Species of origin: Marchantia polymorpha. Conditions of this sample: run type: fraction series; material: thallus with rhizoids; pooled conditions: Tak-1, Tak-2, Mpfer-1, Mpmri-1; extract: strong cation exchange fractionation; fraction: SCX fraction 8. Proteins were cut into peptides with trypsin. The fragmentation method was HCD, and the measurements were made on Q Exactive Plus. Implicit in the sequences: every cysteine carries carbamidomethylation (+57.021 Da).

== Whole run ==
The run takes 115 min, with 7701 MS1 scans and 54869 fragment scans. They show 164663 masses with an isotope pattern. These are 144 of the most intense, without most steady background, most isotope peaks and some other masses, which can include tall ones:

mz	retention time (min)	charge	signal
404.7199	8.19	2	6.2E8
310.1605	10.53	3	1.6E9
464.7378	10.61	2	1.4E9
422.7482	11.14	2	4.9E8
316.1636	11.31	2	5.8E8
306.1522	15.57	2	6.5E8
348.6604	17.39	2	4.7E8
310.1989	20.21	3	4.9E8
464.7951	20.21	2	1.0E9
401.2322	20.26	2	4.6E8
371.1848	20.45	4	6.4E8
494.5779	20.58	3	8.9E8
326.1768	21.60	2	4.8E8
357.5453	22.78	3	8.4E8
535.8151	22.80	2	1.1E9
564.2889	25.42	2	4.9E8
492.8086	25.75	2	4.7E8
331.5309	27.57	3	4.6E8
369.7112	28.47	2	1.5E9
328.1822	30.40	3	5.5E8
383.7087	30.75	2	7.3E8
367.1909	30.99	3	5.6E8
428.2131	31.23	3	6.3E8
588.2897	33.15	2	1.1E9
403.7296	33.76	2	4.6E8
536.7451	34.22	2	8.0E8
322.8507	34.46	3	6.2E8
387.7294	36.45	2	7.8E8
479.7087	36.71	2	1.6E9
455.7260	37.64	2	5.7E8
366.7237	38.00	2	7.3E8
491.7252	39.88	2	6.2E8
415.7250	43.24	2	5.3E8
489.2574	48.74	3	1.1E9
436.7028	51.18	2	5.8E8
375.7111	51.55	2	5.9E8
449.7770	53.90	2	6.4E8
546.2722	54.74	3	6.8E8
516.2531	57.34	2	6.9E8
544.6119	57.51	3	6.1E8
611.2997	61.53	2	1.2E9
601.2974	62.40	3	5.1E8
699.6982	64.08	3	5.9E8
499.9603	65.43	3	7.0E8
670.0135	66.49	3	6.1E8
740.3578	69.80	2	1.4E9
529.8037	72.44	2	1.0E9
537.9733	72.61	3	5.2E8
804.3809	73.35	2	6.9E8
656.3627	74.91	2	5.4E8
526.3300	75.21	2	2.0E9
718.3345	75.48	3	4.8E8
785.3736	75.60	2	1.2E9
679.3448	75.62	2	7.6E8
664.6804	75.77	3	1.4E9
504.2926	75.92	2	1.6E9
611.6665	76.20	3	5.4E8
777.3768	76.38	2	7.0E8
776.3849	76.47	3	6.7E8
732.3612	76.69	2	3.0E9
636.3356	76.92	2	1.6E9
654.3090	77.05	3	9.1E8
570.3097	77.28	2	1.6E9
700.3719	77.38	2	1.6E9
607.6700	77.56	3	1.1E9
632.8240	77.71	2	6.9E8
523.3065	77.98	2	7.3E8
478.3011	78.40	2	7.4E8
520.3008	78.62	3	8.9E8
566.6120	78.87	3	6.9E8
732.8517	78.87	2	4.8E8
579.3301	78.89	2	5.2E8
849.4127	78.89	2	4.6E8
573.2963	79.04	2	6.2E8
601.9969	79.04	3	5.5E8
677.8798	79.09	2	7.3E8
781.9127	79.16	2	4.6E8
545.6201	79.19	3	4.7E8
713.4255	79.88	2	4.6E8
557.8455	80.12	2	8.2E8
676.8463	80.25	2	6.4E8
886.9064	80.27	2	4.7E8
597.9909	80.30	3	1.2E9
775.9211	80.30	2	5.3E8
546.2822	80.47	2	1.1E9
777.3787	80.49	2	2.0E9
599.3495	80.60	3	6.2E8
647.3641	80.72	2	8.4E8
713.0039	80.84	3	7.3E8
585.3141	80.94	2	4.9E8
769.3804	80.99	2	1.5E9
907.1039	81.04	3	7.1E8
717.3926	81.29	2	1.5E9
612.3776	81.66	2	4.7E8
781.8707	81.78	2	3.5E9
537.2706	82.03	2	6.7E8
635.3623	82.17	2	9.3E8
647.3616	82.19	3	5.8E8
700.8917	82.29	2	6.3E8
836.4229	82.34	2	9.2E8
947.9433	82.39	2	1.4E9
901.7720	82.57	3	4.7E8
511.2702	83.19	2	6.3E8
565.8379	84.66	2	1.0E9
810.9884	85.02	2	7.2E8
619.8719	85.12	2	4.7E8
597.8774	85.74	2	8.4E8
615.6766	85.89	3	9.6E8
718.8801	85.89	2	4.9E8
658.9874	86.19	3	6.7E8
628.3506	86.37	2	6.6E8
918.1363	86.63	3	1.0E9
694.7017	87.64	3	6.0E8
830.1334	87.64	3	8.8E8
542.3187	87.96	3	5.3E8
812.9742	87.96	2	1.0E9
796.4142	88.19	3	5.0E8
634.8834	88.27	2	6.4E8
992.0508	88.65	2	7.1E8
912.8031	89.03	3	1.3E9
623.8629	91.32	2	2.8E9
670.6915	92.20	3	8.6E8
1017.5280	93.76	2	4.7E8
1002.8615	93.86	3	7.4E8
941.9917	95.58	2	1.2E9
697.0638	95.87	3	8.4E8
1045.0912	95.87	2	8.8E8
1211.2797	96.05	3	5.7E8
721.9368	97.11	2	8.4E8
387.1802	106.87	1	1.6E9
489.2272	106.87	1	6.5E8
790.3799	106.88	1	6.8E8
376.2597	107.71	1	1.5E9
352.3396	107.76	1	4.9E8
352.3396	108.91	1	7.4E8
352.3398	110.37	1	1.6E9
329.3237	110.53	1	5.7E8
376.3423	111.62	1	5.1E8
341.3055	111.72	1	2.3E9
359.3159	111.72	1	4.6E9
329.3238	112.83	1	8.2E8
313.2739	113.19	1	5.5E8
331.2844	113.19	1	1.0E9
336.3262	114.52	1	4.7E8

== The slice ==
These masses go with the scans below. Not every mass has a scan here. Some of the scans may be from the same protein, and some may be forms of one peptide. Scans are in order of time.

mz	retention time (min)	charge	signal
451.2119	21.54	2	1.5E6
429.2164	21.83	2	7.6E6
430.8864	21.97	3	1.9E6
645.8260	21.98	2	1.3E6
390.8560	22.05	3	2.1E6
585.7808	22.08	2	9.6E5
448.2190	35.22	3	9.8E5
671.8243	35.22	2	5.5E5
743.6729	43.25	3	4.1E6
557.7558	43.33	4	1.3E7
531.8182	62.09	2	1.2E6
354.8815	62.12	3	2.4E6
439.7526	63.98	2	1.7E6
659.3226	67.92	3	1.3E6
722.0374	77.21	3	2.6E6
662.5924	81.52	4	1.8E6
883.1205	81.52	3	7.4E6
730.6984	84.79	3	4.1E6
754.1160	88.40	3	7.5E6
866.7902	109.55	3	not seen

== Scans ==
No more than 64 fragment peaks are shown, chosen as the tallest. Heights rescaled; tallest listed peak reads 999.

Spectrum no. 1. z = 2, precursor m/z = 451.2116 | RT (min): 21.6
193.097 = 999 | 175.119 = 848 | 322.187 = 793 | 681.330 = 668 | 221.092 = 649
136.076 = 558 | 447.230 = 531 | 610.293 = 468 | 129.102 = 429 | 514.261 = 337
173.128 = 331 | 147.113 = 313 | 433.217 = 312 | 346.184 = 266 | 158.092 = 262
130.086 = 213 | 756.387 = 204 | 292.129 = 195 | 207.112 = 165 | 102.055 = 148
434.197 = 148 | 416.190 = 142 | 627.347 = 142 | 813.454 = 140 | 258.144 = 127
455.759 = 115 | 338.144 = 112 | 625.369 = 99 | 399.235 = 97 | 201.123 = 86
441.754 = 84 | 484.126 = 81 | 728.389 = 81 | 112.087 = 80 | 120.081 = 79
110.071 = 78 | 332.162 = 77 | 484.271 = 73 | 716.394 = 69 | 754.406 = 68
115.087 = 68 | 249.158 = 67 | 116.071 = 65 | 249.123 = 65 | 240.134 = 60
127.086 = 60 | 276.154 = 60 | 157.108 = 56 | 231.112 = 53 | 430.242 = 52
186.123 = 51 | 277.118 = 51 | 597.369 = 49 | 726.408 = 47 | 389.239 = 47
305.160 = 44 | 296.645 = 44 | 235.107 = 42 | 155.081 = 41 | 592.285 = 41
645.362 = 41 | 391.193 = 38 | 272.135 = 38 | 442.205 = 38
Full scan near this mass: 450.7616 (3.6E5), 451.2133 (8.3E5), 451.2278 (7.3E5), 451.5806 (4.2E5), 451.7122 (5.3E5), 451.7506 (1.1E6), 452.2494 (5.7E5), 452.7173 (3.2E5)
Fragment matches: R-NH3 immonium = 112.087, Y immonium = 136.076, y1-H2O = 157.108, y1-NH3 = 158.092, y1 = 175.119, a2 = 193.097, int. YA-CO = 207.112, b2 = 221.092, int. YA = 235.107, y3-NH3 = 272.135, b3 = 292.129, y6-H2O²⁺ = 296.645, y7-H2O²⁺ = 332.162, y4 = 346.184, precursor-H2O²⁺ = 442.205, y5 = 447.230, y6-H2O = 592.285, y6 = 610.293, y7 = 681.330
Proposed peptide: GYAYTGGGR
Match confidence: high, 99%

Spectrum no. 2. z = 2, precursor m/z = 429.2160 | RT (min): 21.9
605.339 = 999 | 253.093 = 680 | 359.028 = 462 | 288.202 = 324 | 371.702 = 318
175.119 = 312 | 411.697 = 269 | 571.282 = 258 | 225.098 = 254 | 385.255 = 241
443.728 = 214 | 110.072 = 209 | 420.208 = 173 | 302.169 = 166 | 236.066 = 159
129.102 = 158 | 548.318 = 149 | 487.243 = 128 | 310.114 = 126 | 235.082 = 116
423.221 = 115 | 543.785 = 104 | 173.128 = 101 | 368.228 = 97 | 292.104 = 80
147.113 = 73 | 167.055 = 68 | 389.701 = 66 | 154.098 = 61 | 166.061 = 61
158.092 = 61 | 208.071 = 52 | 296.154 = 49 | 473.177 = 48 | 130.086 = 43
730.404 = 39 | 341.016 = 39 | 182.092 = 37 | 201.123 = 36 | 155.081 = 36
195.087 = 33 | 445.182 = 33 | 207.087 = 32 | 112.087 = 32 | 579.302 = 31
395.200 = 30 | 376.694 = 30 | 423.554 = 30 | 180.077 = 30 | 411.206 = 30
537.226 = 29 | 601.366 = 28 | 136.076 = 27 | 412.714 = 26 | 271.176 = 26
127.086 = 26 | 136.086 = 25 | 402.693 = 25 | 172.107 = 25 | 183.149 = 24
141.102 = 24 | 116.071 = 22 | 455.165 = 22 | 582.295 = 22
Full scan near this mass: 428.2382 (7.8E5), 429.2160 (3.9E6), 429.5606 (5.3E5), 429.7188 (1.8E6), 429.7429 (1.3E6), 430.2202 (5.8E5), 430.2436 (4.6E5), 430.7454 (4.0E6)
Fragment matches: H immonium = 110.072, R-NH3 immonium = 112.087, Y immonium = 136.076, y1-NH3 = 158.092, y1 = 175.119, int. HG = 195.087, a2 = 225.098, b2-H2O = 235.082, b2 = 253.093, y2-NH3 = 271.176, y2 = 288.202, b3-H2O = 292.104, b3 = 310.114, y3-NH3 = 368.228, y6²⁺ = 371.702, y3 = 385.255, precursor-H2O²⁺ = 420.208, a4 = 445.182, b4-H2O = 455.165, b4 = 473.177, y4 = 548.318, y5 = 605.339
Proposed peptide: DHGYPLR
Match confidence: high, 99%

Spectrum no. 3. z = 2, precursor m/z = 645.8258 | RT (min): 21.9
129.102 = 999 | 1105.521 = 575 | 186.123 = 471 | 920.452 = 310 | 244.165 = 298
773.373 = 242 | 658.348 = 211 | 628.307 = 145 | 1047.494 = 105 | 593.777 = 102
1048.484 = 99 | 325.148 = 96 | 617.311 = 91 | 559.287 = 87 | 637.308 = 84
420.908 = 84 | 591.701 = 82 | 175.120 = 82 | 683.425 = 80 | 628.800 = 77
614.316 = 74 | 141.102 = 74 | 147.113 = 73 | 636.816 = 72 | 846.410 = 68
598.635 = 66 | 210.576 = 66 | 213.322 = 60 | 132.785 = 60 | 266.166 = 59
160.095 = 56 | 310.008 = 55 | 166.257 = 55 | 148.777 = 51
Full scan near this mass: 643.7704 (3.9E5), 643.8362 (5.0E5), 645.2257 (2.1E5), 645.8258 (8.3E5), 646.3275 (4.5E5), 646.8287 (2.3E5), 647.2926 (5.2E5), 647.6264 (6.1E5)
Fragment matches: y1-H2O = 129.102, y1 = 147.113, b2 = 186.123, y2 = 244.165, y5 = 559.287, y11²⁺ = 617.311, precursor-H2O²⁺ = 636.816, precursor-NH3²⁺ = 637.308, y6 = 658.348, y7 = 773.373, b8 = 846.410, y8 = 920.452, b10 = 1047.494, y10 = 1105.521
Proposed peptide: GKGQFDVNNSPK
Match confidence: high, 99%

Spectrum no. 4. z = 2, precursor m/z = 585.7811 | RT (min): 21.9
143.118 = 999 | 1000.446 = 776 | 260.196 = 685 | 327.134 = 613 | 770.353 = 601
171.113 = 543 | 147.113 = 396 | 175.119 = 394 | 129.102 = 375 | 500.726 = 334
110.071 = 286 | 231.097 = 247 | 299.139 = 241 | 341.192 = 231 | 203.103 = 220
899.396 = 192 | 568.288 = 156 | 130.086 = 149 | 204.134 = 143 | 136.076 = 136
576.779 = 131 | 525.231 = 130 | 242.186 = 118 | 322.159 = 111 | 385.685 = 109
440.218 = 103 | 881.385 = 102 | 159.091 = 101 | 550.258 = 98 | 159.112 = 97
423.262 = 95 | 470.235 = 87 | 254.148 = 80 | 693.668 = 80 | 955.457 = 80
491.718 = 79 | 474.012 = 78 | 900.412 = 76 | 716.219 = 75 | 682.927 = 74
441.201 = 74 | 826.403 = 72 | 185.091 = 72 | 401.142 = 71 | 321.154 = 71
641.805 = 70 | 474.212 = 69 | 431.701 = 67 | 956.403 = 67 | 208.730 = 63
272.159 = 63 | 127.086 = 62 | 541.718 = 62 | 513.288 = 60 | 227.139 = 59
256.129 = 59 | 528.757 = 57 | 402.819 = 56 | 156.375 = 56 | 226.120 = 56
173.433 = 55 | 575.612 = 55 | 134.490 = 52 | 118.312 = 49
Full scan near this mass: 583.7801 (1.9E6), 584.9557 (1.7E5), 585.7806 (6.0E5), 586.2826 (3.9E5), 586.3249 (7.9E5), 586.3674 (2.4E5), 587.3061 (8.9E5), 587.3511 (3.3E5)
Fragment matches: H immonium = 110.071, y1-H2O = 129.102, y1-NH3 = 130.086, a2 = 143.118, y1 = 147.113, W immonium = 159.091, b2 = 171.113, int. TE-CO = 203.103, y2 = 204.134, int. TE = 231.097, b3-H2O = 254.148, b3 = 272.159, y3 = 341.192, y6²⁺ = 385.685, y7-H2O²⁺ = 441.201, y4 = 470.235, y8-H2O²⁺ = 491.718, y8²⁺ = 500.726, y9²⁺ = 550.258, precursor-H2O²⁺ = 576.779, y6 = 770.353, y7-H2O = 881.385, y7 = 899.396, y8 = 1000.446
Proposed peptide: AVTEWNEHGK
Match confidence: high, 99%

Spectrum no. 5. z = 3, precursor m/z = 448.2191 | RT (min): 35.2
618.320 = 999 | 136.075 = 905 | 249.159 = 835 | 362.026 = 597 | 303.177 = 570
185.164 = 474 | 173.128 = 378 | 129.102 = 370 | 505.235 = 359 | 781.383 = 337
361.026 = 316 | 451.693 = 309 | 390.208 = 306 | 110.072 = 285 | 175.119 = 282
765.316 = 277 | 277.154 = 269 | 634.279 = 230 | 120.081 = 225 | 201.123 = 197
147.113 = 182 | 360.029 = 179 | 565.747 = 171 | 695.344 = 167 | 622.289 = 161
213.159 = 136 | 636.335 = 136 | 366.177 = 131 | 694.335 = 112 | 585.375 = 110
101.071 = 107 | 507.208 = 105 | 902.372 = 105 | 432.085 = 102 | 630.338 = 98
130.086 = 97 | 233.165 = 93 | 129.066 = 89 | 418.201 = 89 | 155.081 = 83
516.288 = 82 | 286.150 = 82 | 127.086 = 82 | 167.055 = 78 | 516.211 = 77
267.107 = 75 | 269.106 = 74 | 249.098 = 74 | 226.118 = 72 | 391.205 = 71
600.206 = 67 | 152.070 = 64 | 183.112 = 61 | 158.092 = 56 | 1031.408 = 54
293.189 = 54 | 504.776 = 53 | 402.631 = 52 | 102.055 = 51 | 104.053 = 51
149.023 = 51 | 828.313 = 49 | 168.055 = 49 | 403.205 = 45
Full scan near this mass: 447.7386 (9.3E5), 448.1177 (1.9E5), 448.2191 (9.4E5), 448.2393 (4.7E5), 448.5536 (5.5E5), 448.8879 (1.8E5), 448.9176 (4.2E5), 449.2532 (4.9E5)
Fragment matches: Q immonium = 101.071, E immonium = 102.055, M immonium = 104.053, H immonium = 110.072, y1-NH3 = 158.092, y1 = 175.119, a2 = 185.164, b2 = 213.159, y2-NH3 = 286.150, y2 = 303.177, int. VEH = 366.177, y3 = 418.201, y7²⁺ = 451.693, y8-H2O²⁺ = 507.208, y8²⁺ = 516.211, y9²⁺ = 565.747, y10²⁺ = 622.289, y5 = 634.279, y6 = 765.316, y7 = 902.372, y8 = 1031.408
Proposed peptide: VLVEHMTDDQR
Match confidence: high, 99%

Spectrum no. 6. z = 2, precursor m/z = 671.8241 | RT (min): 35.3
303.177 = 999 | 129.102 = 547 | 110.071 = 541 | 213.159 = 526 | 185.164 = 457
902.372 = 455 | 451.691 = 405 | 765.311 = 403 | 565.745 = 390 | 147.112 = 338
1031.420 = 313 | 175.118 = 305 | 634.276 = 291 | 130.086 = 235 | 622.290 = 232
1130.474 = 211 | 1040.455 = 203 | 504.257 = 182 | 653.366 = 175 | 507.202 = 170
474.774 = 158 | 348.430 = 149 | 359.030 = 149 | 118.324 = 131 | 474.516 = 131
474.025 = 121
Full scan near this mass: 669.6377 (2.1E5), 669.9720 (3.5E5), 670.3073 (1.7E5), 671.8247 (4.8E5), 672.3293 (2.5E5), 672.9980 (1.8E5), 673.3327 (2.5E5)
The same neutral mass as scan 5, at another charge and at about the same time. Shared peaks include that scan's y2, y5, y6, y7, y7²⁺, y8, y9²⁺ and y10²⁺.
Fragment matches: H immonium = 110.071, y1 = 175.118, a2 = 185.164, b2 = 213.159, y2 = 303.177, y7²⁺ = 451.691, y8-H2O²⁺ = 507.202, y9²⁺ = 565.745, y10²⁺ = 622.290, y5 = 634.276, y6 = 765.311, y7 = 902.372, y8 = 1031.420, b9 = 1040.455, y9 = 1130.474
Proposed peptide: VLVEHMTDDQR
Match confidence: high, 99%

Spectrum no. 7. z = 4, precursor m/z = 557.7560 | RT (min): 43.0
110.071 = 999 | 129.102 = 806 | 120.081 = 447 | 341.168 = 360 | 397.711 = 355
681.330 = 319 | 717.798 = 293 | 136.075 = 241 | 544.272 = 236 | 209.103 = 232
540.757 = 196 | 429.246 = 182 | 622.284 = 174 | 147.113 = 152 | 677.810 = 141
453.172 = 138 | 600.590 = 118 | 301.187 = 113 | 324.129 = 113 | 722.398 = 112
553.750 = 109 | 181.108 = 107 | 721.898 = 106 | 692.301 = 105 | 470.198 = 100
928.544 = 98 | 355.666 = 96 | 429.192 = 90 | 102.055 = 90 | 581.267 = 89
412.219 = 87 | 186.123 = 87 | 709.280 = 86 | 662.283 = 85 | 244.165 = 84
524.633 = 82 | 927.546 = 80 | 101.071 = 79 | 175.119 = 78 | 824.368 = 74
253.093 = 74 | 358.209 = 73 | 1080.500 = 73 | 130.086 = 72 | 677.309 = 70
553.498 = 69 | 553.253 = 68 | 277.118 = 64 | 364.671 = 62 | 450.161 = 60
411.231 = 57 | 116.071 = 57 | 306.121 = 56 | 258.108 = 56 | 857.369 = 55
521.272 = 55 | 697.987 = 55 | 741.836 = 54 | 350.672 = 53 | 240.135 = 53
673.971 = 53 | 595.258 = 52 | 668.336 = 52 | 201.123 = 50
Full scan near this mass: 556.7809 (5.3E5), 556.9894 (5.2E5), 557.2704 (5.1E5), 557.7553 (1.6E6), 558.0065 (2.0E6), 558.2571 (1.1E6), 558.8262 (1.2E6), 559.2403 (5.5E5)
Fragment matches: Q immonium = 101.071, E immonium = 102.055, H immonium = 110.071, F immonium = 120.081, y1-H2O = 129.102, y1-NH3 = 130.086, Y immonium = 136.075, y1 = 147.113, a2 = 181.108, b2 = 209.103, y2 = 244.165, int. HD = 253.093, int. EQ = 258.108, int. FE = 277.118, y3 = 301.187, b3-H2O = 306.121, b3 = 324.129, y6²⁺ = 341.168, b6-H2O²⁺ = 355.666, b6²⁺ = 364.671, y7²⁺ = 397.711, y4-H2O = 411.231, y4-NH3 = 412.219, b7²⁺ = 429.192, y4 = 429.246, int. YGND = 450.161, b4 = 453.172, y10²⁺ = 540.757, y5 = 544.272, precursor-H2O⁴⁺ = 553.253, precursor-NH3⁴⁺ = 553.498, precursor-NH3⁴⁺ M+1 = 553.750, b5 = 581.267, b15³⁺ = 600.590, y11²⁺ = 622.284, b17³⁺ = 662.283, y17³⁺ = 673.971, y12-H2O²⁺ = 677.309, y12-NH3²⁺ = 677.810, y6 = 681.330, b12-NH3²⁺ = 709.280, b12²⁺ = 717.798, y13-H2O²⁺ = 741.836, y14²⁺ = 824.368, b7 = 857.369, y10 = 1080.500
Proposed peptide: HADEKFEQYGNDLHDQGPK
Match confidence: high, 99%

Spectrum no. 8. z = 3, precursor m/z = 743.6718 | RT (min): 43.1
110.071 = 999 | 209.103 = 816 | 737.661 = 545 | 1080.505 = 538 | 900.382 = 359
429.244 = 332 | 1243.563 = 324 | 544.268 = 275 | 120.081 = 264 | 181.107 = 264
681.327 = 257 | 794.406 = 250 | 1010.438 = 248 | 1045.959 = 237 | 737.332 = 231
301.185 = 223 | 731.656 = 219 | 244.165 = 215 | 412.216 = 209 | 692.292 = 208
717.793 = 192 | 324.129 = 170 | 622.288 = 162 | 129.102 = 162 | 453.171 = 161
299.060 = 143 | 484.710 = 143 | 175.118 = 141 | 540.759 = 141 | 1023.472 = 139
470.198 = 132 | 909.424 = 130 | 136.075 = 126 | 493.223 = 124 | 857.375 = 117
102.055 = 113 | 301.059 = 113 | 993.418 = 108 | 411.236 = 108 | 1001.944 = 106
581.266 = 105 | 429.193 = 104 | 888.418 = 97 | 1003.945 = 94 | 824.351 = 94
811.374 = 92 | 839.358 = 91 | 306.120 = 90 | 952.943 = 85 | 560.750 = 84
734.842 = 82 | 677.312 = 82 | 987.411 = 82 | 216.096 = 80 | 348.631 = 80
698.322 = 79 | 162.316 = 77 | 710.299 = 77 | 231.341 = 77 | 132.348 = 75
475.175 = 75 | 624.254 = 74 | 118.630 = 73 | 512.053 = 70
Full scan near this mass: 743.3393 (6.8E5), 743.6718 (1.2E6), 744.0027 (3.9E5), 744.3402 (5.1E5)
Fragment matches: E immonium = 102.055, H immonium = 110.071, F immonium = 120.081, y1-H2O = 129.102, Y immonium = 136.075, a2 = 181.107, b2 = 209.103, y2 = 244.165, y3 = 301.185, b3-H2O = 306.120, b3 = 324.129, y4-H2O = 411.236, y4-NH3 = 412.216, b7²⁺ = 429.193, y4 = 429.244, b4 = 453.171, b8-NH3²⁺ = 484.710, b8²⁺ = 493.223, y10²⁺ = 540.759, y5 = 544.268, b5 = 581.266, y11²⁺ = 622.288, y12-H2O²⁺ = 677.312, y6 = 681.327, b12²⁺ = 717.793, precursor-H2O³⁺ = 737.332, precursor-NH3³⁺ = 737.661, y7 = 794.406, b7-H2O = 839.358, b7 = 857.375, y15²⁺ = 888.418, b15²⁺ = 900.382, y16²⁺ = 952.943, y17-NH3²⁺ = 1001.944, y17²⁺ = 1010.438, y9 = 1023.472, y18²⁺ = 1045.959, y10 = 1080.505, y11 = 1243.563
Proposed peptide: HADEKFEQYGNDLHDQGPK picked at isotope +1
Match confidence: high, 98%

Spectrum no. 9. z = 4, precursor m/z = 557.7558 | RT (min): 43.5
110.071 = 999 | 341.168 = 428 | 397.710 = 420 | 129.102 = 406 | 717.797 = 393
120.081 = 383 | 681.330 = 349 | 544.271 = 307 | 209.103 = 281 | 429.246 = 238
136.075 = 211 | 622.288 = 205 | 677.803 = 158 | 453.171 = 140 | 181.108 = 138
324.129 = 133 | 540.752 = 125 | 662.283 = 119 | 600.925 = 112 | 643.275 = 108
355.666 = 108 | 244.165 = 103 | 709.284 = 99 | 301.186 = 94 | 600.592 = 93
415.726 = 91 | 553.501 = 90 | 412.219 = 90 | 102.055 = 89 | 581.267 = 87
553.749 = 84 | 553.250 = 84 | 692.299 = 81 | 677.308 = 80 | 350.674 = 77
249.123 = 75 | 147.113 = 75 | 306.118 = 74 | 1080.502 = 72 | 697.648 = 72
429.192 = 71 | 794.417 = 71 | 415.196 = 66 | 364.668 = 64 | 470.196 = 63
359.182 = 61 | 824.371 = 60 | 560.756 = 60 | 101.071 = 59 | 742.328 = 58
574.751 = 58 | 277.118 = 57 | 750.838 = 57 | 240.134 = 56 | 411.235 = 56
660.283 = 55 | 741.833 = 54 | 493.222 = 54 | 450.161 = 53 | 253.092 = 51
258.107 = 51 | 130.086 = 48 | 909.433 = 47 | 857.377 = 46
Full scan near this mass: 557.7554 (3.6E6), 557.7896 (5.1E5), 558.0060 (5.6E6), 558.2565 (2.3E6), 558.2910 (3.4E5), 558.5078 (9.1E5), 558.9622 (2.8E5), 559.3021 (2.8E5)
The same precursor as scan 7. Recurring here: scan 7's y5, y6, y6²⁺, y7²⁺, y10, y10²⁺, y11²⁺ and y14²⁺.
Fragment matches: Q immonium = 101.071, E immonium = 102.055, H immonium = 110.071, F immonium = 120.081, y1-H2O = 129.102, y1-NH3 = 130.086, Y immonium = 136.075, y1 = 147.113, a2 = 181.108, b2 = 209.103, y2 = 244.165, int. FE-CO = 249.123, int. HD = 253.092, int. EQ = 258.107, int. FE = 277.118, y3 = 301.186, b3-H2O = 306.118, b3 = 324.129, y6²⁺ = 341.168, b6-H2O²⁺ = 355.666, b6²⁺ = 364.668, y7²⁺ = 397.710, y4-H2O = 411.235, y4-NH3 = 412.219, y11³⁺ = 415.196, b7²⁺ = 429.192, y4 = 429.246, int. YGND = 450.161, b4 = 453.171, b8²⁺ = 493.222, y10²⁺ = 540.752, y5 = 544.271, precursor-H2O⁴⁺ = 553.250, precursor-NH3⁴⁺ = 553.501, precursor-NH3⁴⁺ M+1 = 553.749, b9²⁺ = 574.751, b5 = 581.267, b15³⁺ = 600.592, b15³⁺ M+1 = 600.925, y11²⁺ = 622.288, b16³⁺ = 643.275, b11²⁺ = 660.283, b17³⁺ = 662.283, y12-H2O²⁺ = 677.308, y12-NH3²⁺ = 677.803, y6 = 681.330, y18³⁺ = 697.648, b12-NH3²⁺ = 709.284, b12²⁺ = 717.797, y13-H2O²⁺ = 741.833, y13-NH3²⁺ = 742.328, y13²⁺ = 750.838, y7 = 794.417, y14²⁺ = 824.371, b7 = 857.377, y8 = 909.433, y10 = 1080.502
Proposed peptide: HADEKFEQYGNDLHDQGPK
Match confidence: high, 99%

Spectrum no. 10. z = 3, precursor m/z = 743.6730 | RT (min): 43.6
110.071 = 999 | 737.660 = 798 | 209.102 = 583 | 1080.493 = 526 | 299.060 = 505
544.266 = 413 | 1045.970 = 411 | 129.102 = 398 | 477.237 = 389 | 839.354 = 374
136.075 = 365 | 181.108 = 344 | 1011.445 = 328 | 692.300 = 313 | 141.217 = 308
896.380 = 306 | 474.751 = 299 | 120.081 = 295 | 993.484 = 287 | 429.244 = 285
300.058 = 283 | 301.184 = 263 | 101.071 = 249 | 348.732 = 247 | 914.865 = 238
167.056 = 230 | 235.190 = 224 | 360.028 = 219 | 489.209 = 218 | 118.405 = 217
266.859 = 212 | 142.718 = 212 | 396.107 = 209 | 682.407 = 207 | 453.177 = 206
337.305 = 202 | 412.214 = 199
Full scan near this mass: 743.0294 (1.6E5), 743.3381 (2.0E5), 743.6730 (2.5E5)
Fragment matches: Q immonium = 101.071, H immonium = 110.071, F immonium = 120.081, y1-H2O = 129.102, Y immonium = 136.075, a2 = 181.108, b2 = 209.102, y3 = 301.184, y4-NH3 = 412.214, y4 = 429.244, b4 = 453.177, y5 = 544.266, precursor-NH3³⁺ = 737.660, b7-H2O = 839.354, y18²⁺ = 1045.970, y10 = 1080.493
Proposed peptide: HADEKFEQYGNDLHDQGPK picked at isotope +1
Match confidence: fairly high, 90%

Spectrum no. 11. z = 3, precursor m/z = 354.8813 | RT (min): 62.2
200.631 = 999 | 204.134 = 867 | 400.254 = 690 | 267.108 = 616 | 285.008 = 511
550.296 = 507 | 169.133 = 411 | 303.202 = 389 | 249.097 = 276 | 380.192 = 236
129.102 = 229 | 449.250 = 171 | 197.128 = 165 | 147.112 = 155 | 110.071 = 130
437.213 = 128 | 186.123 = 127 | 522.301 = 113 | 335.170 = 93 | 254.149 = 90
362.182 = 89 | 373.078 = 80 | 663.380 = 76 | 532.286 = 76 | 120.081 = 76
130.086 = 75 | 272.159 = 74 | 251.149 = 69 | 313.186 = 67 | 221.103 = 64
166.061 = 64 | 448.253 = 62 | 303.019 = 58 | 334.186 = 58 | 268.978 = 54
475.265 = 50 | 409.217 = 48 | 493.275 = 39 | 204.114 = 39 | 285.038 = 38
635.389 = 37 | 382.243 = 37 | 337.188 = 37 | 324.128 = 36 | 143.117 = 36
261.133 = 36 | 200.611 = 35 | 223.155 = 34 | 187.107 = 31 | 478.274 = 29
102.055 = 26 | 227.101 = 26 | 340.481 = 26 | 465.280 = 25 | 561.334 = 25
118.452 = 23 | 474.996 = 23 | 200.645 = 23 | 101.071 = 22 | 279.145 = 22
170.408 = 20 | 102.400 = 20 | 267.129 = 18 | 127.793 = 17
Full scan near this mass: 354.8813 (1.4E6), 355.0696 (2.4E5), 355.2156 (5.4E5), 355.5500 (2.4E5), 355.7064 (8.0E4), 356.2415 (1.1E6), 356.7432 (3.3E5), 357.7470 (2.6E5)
Fragment matches: a1 = 102.055, H immonium = 110.071, y1-H2O = 129.102, y1-NH3 = 130.086, y1 = 147.112, int. PV-CO = 169.133, y2-H2O = 186.123, y2-NH3 = 187.107, int. PV = 197.128, y4²⁺ = 200.631, y2 = 204.134, int. HI-CO = 223.155, b2-H2O = 249.097, int. HI = 251.149, int. PVG = 254.149, b2 = 267.108, y3 = 303.202, b3-H2O = 362.182, b3 = 380.192, y4-H2O = 382.243, y4 = 400.254, a4 = 465.280, b4-H2O = 475.265, b4 = 493.275, a5 = 522.301, b5-H2O = 532.286, b5 = 550.296, a6 = 635.389, b6 = 663.380
Proposed peptide: EHILGLPVGK
Match confidence: high, 99%

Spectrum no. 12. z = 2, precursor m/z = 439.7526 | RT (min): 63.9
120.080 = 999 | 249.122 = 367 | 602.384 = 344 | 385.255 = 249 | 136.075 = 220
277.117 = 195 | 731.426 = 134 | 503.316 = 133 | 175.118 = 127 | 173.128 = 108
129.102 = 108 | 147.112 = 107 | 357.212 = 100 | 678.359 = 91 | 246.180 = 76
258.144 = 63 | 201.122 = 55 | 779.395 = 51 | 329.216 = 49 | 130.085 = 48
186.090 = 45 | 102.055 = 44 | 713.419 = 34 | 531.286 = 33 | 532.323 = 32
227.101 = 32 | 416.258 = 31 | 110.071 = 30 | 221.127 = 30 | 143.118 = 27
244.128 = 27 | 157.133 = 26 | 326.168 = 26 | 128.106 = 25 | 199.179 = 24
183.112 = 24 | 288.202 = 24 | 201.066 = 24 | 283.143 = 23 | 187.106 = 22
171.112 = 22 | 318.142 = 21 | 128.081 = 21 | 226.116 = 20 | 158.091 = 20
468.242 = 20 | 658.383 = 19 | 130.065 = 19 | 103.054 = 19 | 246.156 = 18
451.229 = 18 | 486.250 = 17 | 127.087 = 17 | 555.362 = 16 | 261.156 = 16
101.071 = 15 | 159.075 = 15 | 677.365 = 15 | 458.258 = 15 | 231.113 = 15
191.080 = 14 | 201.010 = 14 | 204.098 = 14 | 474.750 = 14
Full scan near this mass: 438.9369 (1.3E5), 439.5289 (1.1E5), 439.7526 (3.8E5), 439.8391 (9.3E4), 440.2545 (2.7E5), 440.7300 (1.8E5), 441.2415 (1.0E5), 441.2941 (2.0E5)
Fragment matches: E immonium = 102.055, F immonium = 120.080, y1-H2O = 129.102, y1-NH3 = 130.085, int. GL-CO = 143.118, y1 = 147.112, int. GL = 171.112, int. VS = 187.106, int. VSG-H2O = 226.116, int. VSG = 244.128, y2 = 246.180, a2 = 249.122, int. SGL = 258.144, b2 = 277.117, y7-H2O²⁺ = 357.212, y5 = 503.316, y6 = 602.384, y7-H2O = 713.419, y7 = 731.426
Proposed peptide: FEVSGLVK
Match confidence: fairly high, 95%

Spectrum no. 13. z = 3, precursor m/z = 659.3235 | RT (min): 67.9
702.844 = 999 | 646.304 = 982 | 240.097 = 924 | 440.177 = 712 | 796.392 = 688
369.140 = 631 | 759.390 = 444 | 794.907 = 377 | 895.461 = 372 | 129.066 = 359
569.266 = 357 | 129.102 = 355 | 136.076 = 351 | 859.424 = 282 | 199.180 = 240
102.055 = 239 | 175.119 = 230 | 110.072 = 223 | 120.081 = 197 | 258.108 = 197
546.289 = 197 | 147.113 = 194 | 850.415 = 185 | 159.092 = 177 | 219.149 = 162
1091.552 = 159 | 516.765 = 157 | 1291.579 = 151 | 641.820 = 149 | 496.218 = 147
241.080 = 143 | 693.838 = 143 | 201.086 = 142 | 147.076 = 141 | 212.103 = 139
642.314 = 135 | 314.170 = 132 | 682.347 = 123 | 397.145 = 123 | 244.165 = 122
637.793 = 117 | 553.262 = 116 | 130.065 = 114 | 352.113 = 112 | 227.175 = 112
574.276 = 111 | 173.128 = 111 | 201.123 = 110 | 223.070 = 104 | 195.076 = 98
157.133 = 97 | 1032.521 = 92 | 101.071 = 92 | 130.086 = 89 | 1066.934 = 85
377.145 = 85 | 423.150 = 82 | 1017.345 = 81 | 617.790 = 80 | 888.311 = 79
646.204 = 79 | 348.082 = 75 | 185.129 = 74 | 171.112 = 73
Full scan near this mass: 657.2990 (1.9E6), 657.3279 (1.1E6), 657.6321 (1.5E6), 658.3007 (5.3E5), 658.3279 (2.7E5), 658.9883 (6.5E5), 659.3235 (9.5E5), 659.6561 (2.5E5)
Fragment matches: none
Proposed peptide: unassigned

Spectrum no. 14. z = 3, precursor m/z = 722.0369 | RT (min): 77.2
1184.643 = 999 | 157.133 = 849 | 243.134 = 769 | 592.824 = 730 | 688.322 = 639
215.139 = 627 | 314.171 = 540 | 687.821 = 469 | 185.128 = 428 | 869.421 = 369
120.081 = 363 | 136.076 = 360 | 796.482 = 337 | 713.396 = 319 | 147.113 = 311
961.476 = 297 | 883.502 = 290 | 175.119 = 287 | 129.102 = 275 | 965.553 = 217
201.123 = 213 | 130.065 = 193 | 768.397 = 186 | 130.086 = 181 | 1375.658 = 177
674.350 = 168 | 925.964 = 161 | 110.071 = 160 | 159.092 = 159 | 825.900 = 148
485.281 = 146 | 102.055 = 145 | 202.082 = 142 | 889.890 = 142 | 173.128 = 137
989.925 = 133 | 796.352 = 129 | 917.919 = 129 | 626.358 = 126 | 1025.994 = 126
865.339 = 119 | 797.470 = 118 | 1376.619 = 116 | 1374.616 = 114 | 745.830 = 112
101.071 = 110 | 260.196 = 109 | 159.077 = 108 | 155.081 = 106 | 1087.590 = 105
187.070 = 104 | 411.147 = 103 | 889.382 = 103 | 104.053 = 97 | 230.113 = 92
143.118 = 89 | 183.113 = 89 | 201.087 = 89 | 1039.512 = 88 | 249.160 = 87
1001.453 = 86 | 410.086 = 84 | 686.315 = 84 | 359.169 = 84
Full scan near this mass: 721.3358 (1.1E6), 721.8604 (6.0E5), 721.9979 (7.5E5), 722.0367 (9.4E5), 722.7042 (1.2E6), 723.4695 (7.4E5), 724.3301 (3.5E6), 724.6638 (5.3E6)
Fragment matches: E immonium = 102.055, F immonium = 120.081, y1-H2O = 129.102, y1-NH3 = 130.086, Y immonium = 136.076, y1 = 147.113, int. PG = 155.081, int. AL-CO = 157.133, int. LS-CO = 173.128, int. LS-H2O = 183.113, int. AL = 185.128, int. EA = 201.087, int. LS = 201.123, a2 = 215.139, b2 = 243.134, b3 = 314.171, int. PGFG = 359.169, y11²⁺ = 592.824, y5 = 626.358, y12²⁺ = 674.350, y6 = 713.396, y14²⁺ = 768.397, y15²⁺ = 825.900, y16²⁺ = 869.421, y8 = 883.502, y17²⁺ = 925.964, y18²⁺ = 961.476, y19²⁺ = 1025.994, y10 = 1087.590, y11 = 1184.643
Proposed peptide: IEALSDTSYPGFGISPRPEK
Match confidence: high, 99%

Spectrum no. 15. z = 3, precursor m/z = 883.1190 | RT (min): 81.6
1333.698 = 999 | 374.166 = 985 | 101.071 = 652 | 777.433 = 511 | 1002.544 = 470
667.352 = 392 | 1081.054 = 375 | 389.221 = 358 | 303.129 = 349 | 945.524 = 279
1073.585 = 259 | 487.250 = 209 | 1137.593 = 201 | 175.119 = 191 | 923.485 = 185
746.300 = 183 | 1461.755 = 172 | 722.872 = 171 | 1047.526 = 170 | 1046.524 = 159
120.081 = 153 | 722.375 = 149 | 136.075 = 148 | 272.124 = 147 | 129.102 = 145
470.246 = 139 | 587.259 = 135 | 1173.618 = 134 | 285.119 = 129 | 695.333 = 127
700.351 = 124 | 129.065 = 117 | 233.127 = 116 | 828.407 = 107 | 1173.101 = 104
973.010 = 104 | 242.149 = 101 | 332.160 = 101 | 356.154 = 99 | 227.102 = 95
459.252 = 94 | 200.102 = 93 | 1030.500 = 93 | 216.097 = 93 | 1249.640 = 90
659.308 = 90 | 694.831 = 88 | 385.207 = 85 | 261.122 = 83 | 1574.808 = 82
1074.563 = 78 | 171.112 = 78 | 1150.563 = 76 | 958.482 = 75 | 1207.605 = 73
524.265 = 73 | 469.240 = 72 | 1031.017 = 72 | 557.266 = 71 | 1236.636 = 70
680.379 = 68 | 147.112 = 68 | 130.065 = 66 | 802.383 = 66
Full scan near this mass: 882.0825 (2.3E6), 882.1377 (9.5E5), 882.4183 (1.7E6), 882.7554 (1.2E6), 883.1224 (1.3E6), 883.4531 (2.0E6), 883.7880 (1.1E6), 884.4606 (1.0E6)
Fragment matches: Q immonium = 101.071, int. AG = 129.065, Y immonium = 136.075, int. IG = 171.112, y1 = 175.119, int. QA = 200.102, int. SQ = 216.097, int. PY-CO = 233.127, int. IQ = 242.149, int. PY = 261.122, int. DVG = 272.124, b3-H2O = 285.119, b3 = 303.129, int. PYA = 332.160, b4-H2O = 356.154, b4 = 374.166, int. GDVI = 385.207, y7²⁺ = 389.221, a5 = 459.252, b5-H2O = 469.240, y4 = 470.246, b5 = 487.250, int. PYAGPA = 557.266, y13²⁺ = 667.352, y6 = 680.379, y14-H2O²⁺ = 722.375, y14-NH3²⁺ = 722.872, y7 = 777.433, y18²⁺ = 923.485, y9 = 945.524, y19²⁺ = 973.010, y10 = 1002.544, y11 = 1073.585, y21²⁺ = 1081.054, y22²⁺ = 1137.593, y12 = 1236.636, y13 = 1333.698, y14 = 1461.755
Proposed peptide: SSQAITDVGDVIQPYAGPAPPIGTHR
Match confidence: high, 99%

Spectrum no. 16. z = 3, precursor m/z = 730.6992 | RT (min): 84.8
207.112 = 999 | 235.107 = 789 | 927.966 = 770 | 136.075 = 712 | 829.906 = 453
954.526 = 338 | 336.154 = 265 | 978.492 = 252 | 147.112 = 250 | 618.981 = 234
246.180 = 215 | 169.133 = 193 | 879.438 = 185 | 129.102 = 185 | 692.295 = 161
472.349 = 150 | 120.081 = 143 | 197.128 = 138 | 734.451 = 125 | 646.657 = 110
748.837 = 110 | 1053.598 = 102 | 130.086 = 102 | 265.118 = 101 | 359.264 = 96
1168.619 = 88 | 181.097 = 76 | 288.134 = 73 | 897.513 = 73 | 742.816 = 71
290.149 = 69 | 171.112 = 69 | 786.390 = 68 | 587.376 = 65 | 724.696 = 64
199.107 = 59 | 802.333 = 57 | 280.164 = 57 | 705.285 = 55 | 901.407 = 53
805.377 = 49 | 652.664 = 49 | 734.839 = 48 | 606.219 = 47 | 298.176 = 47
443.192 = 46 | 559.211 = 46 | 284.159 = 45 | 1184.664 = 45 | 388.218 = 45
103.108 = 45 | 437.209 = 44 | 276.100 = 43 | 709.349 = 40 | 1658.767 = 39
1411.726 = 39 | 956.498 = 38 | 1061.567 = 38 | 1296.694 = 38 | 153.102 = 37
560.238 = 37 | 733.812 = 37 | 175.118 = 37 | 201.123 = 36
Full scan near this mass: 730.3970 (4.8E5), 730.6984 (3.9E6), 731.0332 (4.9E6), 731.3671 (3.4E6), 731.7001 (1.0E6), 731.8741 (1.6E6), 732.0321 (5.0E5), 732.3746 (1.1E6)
Fragment matches: F immonium = 120.081, y1-H2O = 129.102, y1-NH3 = 130.086, Y immonium = 136.075, y1 = 147.112, int. PV-CO = 169.133, int. TP-CO = 171.112, int. TP-H2O = 181.097, int. PV = 197.128, int. TP = 199.107, a2 = 207.112, b2 = 235.107, y2 = 246.180, int. YT = 265.118, int. TPV-H2O = 280.164, int. PVS = 284.159, int. TPV = 298.176, b3 = 336.154, y3 = 359.264, y4 = 472.349, b10-H2O²⁺ = 560.238, y5 = 587.376, y16³⁺ = 618.981, y17³⁺ = 652.664, precursor-H2O³⁺ = 724.696, y13²⁺ = 786.390, y14²⁺ = 829.906, y15²⁺ = 879.438, y7 = 897.513, y16²⁺ = 927.966, y8 = 954.526, y17²⁺ = 978.492, y9 = 1053.598, y10 = 1168.619
Proposed peptide: AYTPVSCDKDVGYFDLLVK
Match confidence: high, 99%

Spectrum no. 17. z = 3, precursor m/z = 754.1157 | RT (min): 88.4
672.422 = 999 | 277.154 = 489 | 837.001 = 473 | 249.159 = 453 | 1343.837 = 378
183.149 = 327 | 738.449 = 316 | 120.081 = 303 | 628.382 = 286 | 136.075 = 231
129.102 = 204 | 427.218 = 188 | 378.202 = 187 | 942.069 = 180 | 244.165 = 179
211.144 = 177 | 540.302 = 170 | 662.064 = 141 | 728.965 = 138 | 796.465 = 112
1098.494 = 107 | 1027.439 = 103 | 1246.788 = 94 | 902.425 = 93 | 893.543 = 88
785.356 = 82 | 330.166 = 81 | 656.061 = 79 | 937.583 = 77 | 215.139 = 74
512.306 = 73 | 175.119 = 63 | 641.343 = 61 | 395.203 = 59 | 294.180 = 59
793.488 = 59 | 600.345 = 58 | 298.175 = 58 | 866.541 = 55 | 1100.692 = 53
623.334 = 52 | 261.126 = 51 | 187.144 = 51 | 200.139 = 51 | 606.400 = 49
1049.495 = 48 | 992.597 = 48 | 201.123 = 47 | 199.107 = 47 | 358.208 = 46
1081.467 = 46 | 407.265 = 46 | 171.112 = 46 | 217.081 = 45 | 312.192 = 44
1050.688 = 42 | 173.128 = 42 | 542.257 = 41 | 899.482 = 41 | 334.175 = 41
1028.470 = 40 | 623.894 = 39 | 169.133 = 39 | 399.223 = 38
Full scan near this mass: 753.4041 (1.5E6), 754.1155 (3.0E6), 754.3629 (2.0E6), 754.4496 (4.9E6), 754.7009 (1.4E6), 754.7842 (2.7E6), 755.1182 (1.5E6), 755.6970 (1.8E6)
Fragment matches: y1-H2O = 129.102, Y immonium = 136.075, int. VA = 171.112, int. IS-CO = 173.128, int. PI-CO = 183.149, int. LT-CO = 187.144, int. TP = 199.107, int. AK = 200.139, int. IS = 201.123, int. PI = 211.144, int. LT = 215.139, int. SE = 217.081, y2 = 244.165, a2 = 249.159, b2 = 277.154, int. PPV = 294.180, int. PIS = 298.175, int. LTP = 312.192, int. ISE = 330.166, y3 = 358.208, b3 = 378.202, int. TPIS = 399.223, int. LPPV = 407.265, int. PISE = 427.218, int. PISEL = 540.302, int. PPVLAK = 606.400, y12²⁺ = 623.894, y18³⁺ = 628.382, y19³⁺ = 662.064, y13²⁺ = 672.422, y14²⁺ = 728.965, y7 = 738.449, y15²⁺ = 793.488, y16²⁺ = 837.001, y8 = 866.541, y17²⁺ = 893.543, b8-H2O = 899.482, y9 = 937.583, y18²⁺ = 942.069, y19²⁺ = 992.597, y12 = 1246.788, y13 = 1343.837
Proposed peptide: YLTPISELPPVLAKPVALNPK
Match confidence: high, 99%

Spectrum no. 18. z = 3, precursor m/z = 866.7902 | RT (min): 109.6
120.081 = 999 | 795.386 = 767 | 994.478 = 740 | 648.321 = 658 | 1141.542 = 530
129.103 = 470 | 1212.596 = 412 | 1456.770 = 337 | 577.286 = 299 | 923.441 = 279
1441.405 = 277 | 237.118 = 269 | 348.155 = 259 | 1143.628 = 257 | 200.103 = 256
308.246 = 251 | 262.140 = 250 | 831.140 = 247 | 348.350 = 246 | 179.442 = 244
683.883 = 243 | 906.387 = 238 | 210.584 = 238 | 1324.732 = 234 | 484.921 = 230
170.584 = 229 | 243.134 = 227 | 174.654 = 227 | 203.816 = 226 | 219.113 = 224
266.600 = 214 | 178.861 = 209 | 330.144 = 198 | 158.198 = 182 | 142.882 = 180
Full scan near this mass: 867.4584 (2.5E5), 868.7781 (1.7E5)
Fragment matches: none
Proposed peptide: no peptide assigned

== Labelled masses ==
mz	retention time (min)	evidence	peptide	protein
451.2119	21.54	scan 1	GYAYTGGGR	Nitrate reductase (A0A2R6XC86)
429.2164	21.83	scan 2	DHGYPLR	Nitrate reductase (A0A2R6XC86)
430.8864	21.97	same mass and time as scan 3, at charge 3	GKGQFDVNNSPK	Nitrate reductase (A0A2R6XC86)
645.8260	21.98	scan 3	GKGQFDVNNSPK	Nitrate reductase (A0A2R6XC86)
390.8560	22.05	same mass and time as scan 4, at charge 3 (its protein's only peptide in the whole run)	AVTEWNEHGK	AP complex mu/sigma subunit domain-containing protein (A0A176VQG7) (rests on one peptide)
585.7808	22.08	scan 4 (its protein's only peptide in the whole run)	AVTEWNEHGK	AP complex mu/sigma subunit domain-containing protein (A0A176VQG7) (rests on one peptide)
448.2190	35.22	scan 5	VLVEHMTDDQR	RRM domain-containing protein (A0A176VD18)
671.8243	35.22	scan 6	VLVEHMTDDQR	RRM domain-containing protein (A0A176VD18)
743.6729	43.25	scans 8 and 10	HADEKFEQYGNDLHDQGPK picked at isotope +1	Nitrate reductase (A0A2R6XC86)
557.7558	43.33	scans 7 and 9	HADEKFEQYGNDLHDQGPK	Nitrate reductase (A0A2R6XC86)
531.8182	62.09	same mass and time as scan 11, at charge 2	EHILGLPVGK	Nitrate reductase (A0A2R6XC86)
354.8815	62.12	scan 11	EHILGLPVGK	Nitrate reductase (A0A2R6XC86)
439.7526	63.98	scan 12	FEVSGLVK	Nitrate reductase (A0A2R6XC86)
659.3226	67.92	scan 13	unlabelled	-
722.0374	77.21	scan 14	IEALSDTSYPGFGISPRPEK	RRM domain-containing protein (A0A176VD18)
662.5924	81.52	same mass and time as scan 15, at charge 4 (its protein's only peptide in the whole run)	SSQAITDVGDVIQPYAGPAPPIGTHR	Uncharacterized protein (A0AAF6ALW8) (rests on one peptide)
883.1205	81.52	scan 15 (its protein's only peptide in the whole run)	SSQAITDVGDVIQPYAGPAPPIGTHR	Uncharacterized protein (A0AAF6ALW8) (rests on one peptide)
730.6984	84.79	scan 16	AYTPVSCDKDVGYFDLLVK	Nitrate reductase (A0A2R6XC86)
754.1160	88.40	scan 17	YLTPISELPPVLAKPVALNPK	Nitrate reductase (A0A2R6XC86)
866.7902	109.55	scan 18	unlabelled	-

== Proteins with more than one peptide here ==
- Scans 1, 2, 3, 7, 8, 9, 10, 11, 12, 16 and 17: 8 peptides of Nitrate reductase (MARPO_0023s0052, A0A2R6XC86). These scans cover residues 118-136, 245-252, 376-382, 472-480, 733-753, 781-790, 806-824 and 864-875 of its 1005 residues.
- Scans 5, 6 and 14: 2 peptides of RRM domain-containing protein (AXG93_406s1690, A0A176VD18). These scans cover residues 117-136 and 1910-1920 of its 2134 residues.